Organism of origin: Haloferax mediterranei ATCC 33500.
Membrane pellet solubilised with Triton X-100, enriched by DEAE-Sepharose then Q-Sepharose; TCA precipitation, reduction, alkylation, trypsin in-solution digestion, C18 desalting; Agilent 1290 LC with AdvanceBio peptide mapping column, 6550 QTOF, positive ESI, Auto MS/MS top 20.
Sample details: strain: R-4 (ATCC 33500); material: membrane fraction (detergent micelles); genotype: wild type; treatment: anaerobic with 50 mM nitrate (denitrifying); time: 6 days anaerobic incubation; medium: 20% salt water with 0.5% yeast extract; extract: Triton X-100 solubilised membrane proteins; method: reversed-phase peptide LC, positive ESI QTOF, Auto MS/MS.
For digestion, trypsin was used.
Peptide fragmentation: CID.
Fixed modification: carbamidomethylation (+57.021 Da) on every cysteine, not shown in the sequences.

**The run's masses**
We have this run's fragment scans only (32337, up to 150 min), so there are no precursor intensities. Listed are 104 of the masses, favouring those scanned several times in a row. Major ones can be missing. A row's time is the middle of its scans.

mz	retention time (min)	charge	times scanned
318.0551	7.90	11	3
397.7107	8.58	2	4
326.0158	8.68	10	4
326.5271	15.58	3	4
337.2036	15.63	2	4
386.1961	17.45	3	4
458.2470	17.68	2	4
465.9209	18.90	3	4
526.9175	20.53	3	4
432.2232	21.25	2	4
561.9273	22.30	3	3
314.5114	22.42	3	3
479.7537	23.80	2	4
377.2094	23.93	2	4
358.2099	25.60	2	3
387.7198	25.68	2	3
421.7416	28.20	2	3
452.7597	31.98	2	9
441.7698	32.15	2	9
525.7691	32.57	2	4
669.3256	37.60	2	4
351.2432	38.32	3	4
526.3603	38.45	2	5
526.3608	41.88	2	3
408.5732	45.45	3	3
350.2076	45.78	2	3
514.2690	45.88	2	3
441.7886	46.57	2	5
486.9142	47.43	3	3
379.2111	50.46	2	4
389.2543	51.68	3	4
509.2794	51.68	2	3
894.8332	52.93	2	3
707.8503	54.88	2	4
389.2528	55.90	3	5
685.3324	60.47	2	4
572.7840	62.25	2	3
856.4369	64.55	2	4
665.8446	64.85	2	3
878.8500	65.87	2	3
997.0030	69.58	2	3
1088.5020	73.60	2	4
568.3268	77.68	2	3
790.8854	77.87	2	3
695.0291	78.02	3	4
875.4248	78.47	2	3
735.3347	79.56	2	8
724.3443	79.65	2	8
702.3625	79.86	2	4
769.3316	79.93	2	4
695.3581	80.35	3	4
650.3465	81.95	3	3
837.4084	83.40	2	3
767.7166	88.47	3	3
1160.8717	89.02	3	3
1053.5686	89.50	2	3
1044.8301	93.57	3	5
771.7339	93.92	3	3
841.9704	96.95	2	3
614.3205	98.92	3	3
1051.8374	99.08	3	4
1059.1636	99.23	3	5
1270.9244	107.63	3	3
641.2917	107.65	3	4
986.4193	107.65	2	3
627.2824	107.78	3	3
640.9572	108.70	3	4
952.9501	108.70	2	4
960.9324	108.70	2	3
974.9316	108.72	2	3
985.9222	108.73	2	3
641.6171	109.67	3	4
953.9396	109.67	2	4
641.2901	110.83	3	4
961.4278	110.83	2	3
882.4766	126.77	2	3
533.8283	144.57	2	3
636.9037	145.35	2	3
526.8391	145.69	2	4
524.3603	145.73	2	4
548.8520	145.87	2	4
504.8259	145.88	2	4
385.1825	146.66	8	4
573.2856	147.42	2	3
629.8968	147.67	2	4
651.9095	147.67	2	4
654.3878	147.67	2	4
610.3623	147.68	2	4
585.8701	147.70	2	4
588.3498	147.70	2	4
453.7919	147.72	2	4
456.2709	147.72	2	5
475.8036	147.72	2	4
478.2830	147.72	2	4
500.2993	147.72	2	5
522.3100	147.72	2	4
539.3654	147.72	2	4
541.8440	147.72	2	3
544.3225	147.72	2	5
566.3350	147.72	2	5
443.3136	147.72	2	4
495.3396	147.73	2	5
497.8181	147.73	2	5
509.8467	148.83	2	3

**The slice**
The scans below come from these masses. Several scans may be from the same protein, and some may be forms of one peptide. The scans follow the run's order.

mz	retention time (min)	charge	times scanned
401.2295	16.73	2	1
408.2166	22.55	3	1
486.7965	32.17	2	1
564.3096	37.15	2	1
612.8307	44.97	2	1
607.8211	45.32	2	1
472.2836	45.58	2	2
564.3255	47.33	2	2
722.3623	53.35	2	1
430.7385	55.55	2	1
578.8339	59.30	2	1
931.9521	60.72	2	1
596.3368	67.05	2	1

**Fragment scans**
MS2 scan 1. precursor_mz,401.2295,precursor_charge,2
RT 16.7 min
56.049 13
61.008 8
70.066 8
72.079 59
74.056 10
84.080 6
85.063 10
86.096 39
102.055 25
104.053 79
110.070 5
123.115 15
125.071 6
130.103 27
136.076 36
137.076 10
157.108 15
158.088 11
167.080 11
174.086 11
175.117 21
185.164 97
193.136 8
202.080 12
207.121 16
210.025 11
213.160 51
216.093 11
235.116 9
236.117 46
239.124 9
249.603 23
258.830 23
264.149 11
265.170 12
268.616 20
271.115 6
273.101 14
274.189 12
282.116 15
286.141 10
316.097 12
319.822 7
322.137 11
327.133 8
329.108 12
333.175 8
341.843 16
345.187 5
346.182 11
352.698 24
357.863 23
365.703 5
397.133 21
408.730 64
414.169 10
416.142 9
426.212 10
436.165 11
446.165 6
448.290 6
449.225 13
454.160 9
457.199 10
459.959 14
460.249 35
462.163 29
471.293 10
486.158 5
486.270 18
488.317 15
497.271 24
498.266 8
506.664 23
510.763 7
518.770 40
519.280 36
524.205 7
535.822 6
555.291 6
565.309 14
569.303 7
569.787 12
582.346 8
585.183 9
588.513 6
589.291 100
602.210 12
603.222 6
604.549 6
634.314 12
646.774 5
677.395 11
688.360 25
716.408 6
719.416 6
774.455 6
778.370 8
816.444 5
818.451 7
Assignments:
  589.291 y_5
  185.164 a_2
  72.079 imm V
  213.160 b_2
  86.096 imm L/I
  460.249 y_4
  102.055 imm E
  688.360 y_6
  175.117 y_1
  157.108 y_1-H2O
  274.189 y_2
  286.141 y_5-H2O(2+)
Sequences that fit:
#1 IVEGEVR (70%)

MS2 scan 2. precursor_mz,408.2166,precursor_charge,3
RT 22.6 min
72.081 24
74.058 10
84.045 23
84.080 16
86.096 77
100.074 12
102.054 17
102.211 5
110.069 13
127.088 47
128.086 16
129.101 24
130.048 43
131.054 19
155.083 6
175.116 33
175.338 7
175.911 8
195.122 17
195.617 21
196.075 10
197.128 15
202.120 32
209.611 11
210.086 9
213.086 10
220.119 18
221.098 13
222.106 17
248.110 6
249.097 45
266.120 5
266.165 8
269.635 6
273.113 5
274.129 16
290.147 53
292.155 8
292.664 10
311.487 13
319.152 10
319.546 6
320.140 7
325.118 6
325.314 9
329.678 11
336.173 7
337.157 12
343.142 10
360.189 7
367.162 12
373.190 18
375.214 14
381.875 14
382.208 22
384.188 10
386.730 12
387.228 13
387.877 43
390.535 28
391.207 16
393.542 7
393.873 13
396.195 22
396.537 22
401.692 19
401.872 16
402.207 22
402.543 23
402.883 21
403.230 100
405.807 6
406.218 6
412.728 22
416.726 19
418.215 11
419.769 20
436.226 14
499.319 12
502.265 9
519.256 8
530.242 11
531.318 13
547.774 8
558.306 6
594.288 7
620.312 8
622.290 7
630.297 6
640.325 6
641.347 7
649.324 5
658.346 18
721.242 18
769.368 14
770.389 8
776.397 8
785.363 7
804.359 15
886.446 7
Assignments: no assignments
Sequences that fit: no peptide assigned

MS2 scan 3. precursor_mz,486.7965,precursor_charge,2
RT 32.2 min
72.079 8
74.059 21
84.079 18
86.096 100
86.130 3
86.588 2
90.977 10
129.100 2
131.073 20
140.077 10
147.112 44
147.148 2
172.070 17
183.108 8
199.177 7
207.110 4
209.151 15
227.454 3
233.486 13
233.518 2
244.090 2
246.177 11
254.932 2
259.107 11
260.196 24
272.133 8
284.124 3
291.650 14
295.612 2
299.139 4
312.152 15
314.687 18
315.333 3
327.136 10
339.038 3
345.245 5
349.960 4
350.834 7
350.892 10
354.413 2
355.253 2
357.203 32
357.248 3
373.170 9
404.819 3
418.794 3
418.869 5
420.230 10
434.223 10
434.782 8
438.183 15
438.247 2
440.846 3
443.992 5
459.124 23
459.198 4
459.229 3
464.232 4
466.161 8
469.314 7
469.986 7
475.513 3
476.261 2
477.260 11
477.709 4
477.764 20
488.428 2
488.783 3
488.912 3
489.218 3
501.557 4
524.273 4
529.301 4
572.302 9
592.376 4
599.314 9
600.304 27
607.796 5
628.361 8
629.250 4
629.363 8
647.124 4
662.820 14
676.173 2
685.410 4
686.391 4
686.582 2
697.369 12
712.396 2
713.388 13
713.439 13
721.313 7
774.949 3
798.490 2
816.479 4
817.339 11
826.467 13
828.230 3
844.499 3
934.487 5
Assignments:
  86.096 imm L/I
  147.112 y_1
  357.203 b_6(2+)
  600.304 b_5
  260.196 y_2
  74.059 imm T
  84.079 imm K-NH3
  291.650 b_5-H2O(2+)
  826.467 b_7
  713.388 b_6
  272.133 b_2
  816.479 y_7
  129.100 y_1-H2O
Sequences that fit:
#1 RN[Deamidated]NTLIIK (90%)

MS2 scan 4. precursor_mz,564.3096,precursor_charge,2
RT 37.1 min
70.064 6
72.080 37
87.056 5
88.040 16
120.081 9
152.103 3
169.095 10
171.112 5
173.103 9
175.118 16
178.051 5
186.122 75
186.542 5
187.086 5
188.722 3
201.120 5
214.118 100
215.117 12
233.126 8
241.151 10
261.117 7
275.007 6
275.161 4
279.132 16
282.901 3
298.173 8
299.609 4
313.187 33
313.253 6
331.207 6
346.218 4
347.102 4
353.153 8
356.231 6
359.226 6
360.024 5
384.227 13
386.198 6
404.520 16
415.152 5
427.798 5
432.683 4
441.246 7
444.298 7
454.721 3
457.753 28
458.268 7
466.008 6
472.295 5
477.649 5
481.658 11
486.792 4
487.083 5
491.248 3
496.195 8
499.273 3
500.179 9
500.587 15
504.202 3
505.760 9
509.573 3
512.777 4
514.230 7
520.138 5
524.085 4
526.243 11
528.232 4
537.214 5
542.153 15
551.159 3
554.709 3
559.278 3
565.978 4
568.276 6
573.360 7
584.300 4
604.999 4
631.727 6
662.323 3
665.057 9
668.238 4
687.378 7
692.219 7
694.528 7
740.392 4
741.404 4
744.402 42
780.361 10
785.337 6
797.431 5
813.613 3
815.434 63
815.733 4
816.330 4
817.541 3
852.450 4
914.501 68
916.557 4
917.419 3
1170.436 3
Assignments:
  214.118 b_2
  186.122 a_2
  914.501 y_9
  815.434 y_8
  744.402 y_7
  72.080 imm V
  313.187 b_3
  457.753 y_9(2+)
  175.118 y_1
  384.227 b_4
  441.246 b_5
  687.378 y_6
  444.298 y_4
  356.231 a_4
  331.207 y_3
  87.056 a_1
  171.112 int(VA)
  797.431 y_8-H2O
Sequences that fit:
#1 NVVAGNEIGVR (99%)

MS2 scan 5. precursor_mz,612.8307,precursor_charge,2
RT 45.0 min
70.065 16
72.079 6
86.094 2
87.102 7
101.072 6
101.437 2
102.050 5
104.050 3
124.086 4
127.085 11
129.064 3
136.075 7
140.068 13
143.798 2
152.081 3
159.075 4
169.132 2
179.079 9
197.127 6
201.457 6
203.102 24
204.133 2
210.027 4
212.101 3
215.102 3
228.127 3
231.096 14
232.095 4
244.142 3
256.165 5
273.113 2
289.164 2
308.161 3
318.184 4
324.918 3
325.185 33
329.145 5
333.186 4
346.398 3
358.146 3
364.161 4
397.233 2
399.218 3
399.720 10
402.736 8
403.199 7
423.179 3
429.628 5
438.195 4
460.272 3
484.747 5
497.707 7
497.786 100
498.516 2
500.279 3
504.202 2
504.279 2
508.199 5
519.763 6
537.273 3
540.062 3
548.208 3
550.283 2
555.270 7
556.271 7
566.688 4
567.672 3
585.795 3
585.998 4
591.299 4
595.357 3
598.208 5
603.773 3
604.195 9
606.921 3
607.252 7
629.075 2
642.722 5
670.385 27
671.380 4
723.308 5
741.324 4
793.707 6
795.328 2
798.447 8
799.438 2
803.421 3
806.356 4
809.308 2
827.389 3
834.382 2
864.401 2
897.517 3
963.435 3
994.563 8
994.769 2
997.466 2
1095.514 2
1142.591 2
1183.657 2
Assignments:
  497.786 y_9(2+)
  325.185 int(PVQ)
  670.385 y_6
  203.102 a_2
  70.065 imm P
  231.096 b_2
  399.720 y_7(2+)
  994.563 y_9
  798.447 y_7
  555.270 b_5
  72.079 imm V
  101.072 imm Q
  537.273 b_5-H2O
  897.517 y_8
  86.094 imm L/I
Sequences that fit:
#1 TEPVQPDVLAR (90%)

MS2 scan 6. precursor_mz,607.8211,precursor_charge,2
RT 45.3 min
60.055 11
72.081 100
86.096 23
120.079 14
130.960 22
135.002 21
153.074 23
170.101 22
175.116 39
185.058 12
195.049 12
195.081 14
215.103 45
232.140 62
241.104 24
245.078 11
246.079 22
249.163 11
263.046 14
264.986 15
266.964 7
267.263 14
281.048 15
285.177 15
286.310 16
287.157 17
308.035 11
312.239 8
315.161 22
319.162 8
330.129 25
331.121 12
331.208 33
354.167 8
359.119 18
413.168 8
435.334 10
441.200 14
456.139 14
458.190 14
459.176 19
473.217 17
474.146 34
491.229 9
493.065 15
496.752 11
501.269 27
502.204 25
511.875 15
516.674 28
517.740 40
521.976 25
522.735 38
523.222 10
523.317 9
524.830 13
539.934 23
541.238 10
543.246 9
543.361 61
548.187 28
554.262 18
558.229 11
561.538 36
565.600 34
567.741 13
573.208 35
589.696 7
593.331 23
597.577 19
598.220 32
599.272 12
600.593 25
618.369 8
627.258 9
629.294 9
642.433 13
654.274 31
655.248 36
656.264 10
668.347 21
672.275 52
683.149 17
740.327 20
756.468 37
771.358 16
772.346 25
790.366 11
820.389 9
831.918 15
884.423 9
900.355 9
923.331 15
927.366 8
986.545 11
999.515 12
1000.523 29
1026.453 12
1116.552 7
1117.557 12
Assignments:
  72.081 imm V
  232.140 y_2
  543.361 y_5
  672.275 b_6
  215.103 b_2
  175.116 y_1
  756.468 y_7
  655.248 b_6-NH3
  573.208 b_5
  474.146 int(DDEN)
  331.208 y_3
  654.274 b_6-H2O
  1000.523 y_9
  330.129 b_3
  86.096 imm L/I
  459.176 b_4
  359.119 int(DEN)
  771.358 b_7
  458.190 int(DENV)
  642.433 y_6
  884.423 b_8
Sequences that fit:
#1 VDDENVVLVGR (99%)

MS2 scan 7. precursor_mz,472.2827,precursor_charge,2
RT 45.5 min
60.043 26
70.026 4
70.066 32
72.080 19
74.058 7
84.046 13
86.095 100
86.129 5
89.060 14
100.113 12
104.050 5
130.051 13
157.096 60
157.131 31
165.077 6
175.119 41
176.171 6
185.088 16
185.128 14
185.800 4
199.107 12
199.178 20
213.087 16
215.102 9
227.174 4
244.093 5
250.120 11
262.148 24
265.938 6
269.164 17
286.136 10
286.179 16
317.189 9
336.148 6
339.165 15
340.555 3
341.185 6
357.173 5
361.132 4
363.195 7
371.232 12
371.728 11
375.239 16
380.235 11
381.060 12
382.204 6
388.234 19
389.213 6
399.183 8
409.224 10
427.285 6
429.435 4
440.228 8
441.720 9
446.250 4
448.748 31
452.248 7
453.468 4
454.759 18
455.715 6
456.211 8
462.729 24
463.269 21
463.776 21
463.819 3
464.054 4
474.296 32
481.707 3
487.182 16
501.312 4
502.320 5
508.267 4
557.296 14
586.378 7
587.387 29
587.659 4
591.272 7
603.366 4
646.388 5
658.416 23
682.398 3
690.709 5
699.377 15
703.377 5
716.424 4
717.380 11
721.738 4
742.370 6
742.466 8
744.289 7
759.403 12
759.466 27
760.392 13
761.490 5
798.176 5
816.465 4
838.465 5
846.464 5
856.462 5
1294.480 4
Assignments:
  86.095 imm L/I
  157.096 a_2
  175.119 y_1
  474.296 y_4
  70.066 imm P
  157.131 int(AL-CO)
  587.387 y_5
  759.466 y_7
  60.043 a_1
  262.148 y_2
  658.416 y_6
  463.269 p-H2O(2+)
  72.080 imm V
  185.088 b_2
  339.165 b_4-H2O
  185.128 int(AL)
  371.232 y_7-H2O(2+)
  199.107 int(PT)
  371.728 y_7-NH3(2+)
  380.235 y_7(2+)
  286.136 b_3
  452.248 b_5-H2O
  74.058 imm T
  357.173 b_4
  682.398 b_7
Sequences that fit:
#1 SPTALVLSR (99%)

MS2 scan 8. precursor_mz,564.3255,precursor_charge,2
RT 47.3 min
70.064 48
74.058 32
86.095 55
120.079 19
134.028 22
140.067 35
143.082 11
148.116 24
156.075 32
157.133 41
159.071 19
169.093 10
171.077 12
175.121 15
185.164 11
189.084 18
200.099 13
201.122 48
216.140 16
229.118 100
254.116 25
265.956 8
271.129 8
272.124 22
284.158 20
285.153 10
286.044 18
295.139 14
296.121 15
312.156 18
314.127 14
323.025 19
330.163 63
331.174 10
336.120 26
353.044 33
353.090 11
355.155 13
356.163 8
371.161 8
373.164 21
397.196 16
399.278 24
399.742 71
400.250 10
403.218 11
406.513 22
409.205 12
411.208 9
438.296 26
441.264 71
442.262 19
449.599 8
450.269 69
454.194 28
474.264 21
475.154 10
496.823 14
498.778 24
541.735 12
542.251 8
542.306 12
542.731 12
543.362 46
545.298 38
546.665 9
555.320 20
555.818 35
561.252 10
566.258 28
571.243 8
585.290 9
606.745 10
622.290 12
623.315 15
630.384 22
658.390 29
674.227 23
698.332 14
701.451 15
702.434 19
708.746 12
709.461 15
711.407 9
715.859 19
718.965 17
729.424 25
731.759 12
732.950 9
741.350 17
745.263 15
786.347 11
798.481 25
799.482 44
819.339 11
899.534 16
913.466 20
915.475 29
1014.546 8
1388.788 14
Assignments:
  229.118 b_2
  441.264 y_9-H2O(2+)
  399.742 y_8(2+)
  450.269 y_9(2+)
  330.163 b_3
  86.095 imm L/I
  70.064 imm P
  201.122 a_2
  543.362 y_5
  555.818 p-NH3(2+)
  798.481 y_8
  498.778 y_10-H2O(2+)
  630.384 y_6
  555.320 p-H2O(2+)
  312.156 b_3-H2O
  899.534 y_9
  175.121 y_1
  409.205 b_4-H2O
  585.290 b_6
  1014.546 y_10
Sequences that fit:
#1 IDTPASGVIVR (99%)
Probably co-isolated: EAAEAIAALDR [z=2] - b_3 272.124, y_4 474.264, y_6 658.390, y_7 729.424

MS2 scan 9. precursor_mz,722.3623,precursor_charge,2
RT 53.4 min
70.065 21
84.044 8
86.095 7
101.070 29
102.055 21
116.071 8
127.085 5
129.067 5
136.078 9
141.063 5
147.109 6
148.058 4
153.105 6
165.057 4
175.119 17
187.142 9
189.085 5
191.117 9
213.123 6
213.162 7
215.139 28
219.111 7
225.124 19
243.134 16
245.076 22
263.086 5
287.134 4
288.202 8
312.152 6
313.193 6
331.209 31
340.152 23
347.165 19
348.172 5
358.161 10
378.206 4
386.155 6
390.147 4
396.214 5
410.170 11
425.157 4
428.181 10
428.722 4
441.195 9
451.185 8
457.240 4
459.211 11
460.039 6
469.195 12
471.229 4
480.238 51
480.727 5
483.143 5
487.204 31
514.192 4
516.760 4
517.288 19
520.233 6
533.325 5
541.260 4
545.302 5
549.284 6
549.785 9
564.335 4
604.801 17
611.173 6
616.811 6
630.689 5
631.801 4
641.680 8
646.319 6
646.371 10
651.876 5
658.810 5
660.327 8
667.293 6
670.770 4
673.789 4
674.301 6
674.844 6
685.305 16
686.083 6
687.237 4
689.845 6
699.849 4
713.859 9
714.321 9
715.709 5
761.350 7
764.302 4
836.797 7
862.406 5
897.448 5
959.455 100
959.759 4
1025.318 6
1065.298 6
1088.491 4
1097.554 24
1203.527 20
Assignments:
  101.070 imm Q
  1097.554 y_11
  102.055 imm E
  70.065 imm P
  347.165 b_3
  604.801 y_12-NH3(2+)
  175.119 y_1
  713.859 p-NH3(2+)
  191.117 a_2
  660.327 y_6
  84.044 imm E-H2O
  86.095 imm L/I
  219.111 b_2
  549.284 y_11(2+)
  545.302 y_5
  457.240 y_9(2+)
  428.722 y_8(2+)
Sequences that fit:
#1 AFQPSGPVDAELGR (65%)
Probably co-isolated: ELDEPTDEWGVR [z=2] - b_2 243.134, y_3 331.209, b_3 358.161, b_4 487.204, y_4 517.288, b_6 685.305, y_6 761.350, y_7 862.406, y_8 959.455, y_9 1088.491, y_10 1203.527

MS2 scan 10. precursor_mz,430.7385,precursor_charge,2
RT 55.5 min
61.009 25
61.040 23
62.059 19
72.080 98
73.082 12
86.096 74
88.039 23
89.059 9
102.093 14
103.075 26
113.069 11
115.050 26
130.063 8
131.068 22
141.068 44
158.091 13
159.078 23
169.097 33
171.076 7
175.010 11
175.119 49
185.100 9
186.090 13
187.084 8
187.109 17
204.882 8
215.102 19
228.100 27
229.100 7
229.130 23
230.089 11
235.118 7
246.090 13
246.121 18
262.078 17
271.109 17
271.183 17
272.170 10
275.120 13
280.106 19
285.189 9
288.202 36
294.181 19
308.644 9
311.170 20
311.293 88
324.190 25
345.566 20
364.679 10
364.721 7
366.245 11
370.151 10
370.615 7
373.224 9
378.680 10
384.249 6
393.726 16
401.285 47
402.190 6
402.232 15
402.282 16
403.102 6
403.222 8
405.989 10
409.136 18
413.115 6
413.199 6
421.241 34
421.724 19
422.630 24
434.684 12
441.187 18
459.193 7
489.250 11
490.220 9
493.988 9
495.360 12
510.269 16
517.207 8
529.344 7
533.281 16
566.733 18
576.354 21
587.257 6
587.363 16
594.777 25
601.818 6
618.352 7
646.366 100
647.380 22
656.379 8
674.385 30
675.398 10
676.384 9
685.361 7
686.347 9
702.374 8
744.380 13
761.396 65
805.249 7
Assignments:
  646.366 y_5
  72.080 imm V
  86.096 imm L/I
  761.396 y_6
  175.119 y_1
  288.202 y_2
  88.039 imm D
  215.102 b_2
  421.724 p-H2O(2+)
  187.109 a_2
  533.281 y_4
  744.380 y_6-NH3
  158.091 y_1-NH3
  686.347 b_6
Sequences that fit:
#1 VDLMNLR (98%)

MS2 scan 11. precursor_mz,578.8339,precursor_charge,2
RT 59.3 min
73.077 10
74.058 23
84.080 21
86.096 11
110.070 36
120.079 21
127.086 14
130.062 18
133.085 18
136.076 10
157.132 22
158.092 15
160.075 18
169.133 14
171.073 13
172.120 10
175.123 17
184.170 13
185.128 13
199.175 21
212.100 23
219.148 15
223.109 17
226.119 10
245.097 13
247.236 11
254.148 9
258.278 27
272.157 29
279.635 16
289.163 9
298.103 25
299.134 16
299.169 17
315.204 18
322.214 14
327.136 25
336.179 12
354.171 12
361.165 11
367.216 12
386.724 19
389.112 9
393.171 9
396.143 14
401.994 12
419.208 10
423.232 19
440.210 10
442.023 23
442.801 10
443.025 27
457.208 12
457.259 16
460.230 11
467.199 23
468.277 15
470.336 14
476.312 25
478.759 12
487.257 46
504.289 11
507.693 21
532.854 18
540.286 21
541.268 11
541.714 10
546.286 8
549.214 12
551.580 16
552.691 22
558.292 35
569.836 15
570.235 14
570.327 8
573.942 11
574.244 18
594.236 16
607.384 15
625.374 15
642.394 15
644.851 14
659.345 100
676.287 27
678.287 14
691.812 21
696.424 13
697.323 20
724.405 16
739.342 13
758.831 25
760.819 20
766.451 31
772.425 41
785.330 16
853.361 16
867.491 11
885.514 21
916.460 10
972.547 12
Assignments:
  659.345 y_7
  487.257 y_5
  772.425 y_8
  558.292 y_6
  272.157 b_3
  74.058 imm T
  157.132 a_2
  540.286 y_6-H2O
  885.514 y_9
  386.724 y_8(2+)
  158.092 y_1-NH3
  569.836 p-H2O(2+)
  185.128 b_2
  972.547 y_10
  867.491 y_9-H2O
  86.096 imm L/I
  541.268 y_6-NH3
  254.148 b_3-H2O
  570.327 p-NH3(2+)
Sequences that fit:
#1 ALSLLTAPSGAR (90%)

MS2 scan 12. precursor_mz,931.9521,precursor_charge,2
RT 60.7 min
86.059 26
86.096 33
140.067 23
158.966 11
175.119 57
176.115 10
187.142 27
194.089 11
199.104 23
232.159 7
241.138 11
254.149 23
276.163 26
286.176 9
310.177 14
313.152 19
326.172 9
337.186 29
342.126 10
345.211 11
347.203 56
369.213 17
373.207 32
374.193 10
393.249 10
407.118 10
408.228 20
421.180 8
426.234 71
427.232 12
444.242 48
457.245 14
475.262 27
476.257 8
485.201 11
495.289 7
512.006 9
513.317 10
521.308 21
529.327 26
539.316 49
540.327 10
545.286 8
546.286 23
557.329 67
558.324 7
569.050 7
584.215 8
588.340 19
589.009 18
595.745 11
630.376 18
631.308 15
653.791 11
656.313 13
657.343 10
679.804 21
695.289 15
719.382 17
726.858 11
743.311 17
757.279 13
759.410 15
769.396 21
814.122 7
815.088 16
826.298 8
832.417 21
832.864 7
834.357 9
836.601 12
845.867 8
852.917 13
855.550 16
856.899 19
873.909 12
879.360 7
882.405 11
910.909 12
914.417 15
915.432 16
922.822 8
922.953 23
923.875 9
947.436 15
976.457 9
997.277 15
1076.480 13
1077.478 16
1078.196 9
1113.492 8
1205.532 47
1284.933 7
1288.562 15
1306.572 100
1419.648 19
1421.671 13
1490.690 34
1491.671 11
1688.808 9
Assignments:
  1306.572 y_11
  426.234 b_5-H2O
  557.329 b_6
  175.119 y_1
  347.203 y_3
  539.316 b_6-H2O
  444.242 b_5
  1205.532 y_10
  1490.690 y_13
  86.096 imm L/I
  373.207 b_4
  475.262 y_4
  276.163 y_2
  922.953 p-H2O(2+)
  254.149 b_3-H2O
  769.396 b_8-H2O
  832.417 y_7
  1419.648 y_12
  588.340 y_5
  1077.478 y_9 13C
  1288.562 y_11-H2O
  947.436 y_8
  457.245 y_4-H2O
  852.917 y_15(2+)
  1076.480 y_9
  653.791 y_11(2+)
  345.211 a_4
  286.176 int(LTA)
  1688.808 b_16
Sequences that fit:
#1 GTLTAITEEDDELQATR (99%)

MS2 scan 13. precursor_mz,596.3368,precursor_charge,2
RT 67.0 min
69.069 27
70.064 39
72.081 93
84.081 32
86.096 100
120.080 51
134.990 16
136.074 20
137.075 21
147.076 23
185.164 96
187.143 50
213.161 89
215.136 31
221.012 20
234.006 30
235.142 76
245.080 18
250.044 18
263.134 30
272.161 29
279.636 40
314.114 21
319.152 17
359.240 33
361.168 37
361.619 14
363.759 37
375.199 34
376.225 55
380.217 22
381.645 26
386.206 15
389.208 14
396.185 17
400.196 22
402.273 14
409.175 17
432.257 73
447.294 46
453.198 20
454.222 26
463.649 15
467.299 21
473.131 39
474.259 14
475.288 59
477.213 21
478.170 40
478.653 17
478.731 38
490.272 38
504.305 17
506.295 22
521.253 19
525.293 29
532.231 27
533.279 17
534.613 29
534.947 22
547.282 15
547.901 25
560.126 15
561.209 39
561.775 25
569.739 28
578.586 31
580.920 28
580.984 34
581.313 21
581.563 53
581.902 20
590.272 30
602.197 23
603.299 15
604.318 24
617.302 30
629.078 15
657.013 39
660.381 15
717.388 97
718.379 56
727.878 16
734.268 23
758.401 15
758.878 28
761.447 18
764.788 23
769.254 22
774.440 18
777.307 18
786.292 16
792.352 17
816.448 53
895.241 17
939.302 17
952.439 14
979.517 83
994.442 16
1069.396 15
Assignments:
  86.096 imm L/I
  717.388 y_7
  185.164 a_2
  72.081 imm V
  213.161 b_2
  979.517 y_9
  432.257 y_4
  475.288 b_4
  376.225 b_3
  816.448 y_8
  447.294 a_4
  490.272 y_9(2+)
  136.074 imm Y
  547.282 y_5
Sequences that fit:
#1 LVYVGLDGSLR (90%)

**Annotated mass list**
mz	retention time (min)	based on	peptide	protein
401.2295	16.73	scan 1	IVEGEVR (uncertain)	Uncharacterized protein (I3R3J3), if the peptide is right
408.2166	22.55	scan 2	unassigned	-
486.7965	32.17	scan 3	RN[Deamidated]NTLIIK	Uncharacterized protein (I3R3J3)
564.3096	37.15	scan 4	NVVAGNEIGVR	nosD1
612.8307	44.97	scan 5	TEPVQPDVLAR	nosD1
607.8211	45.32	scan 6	VDDENVVLVGR	amy5
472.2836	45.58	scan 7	SPTALVLSR	nosD1
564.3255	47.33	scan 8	IDTPASGVIVR	nosD1
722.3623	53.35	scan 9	AFQPSGPVDAELGR (uncertain)	nosD1, if the peptide is right
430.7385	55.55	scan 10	VDLMNLR	amy5
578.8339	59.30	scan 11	ALSLLTAPSGAR	amy5
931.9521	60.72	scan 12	GTLTAITEEDDELQATR	Uncharacterized protein (I3R3J3)
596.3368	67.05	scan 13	LVYVGLDGSLR	amy5

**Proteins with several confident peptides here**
- Scans 3 and 12: 2 peptides of Uncharacterized protein (HFX_1087, I3R3J3). These scans cover residues 41-48 and 136-152 of its 188 residues. Scan 1 may belong here too.
- Scans 4, 5, 7 and 8: 4 peptides of Copper ABC transporter substrate-binding protein (nosD1, I3R2X7). These scans cover residues 347-357, 503-513, 585-593 and 622-632 of its 641 residues. Scan 9 may belong here too.
- Scans 6, 10, 11 and 13: 4 peptides of Glucoamylase (amy5, I3R5J7). These scans cover residues 36-46, 294-305, 737-743 and 930-940 of its 1511 residues.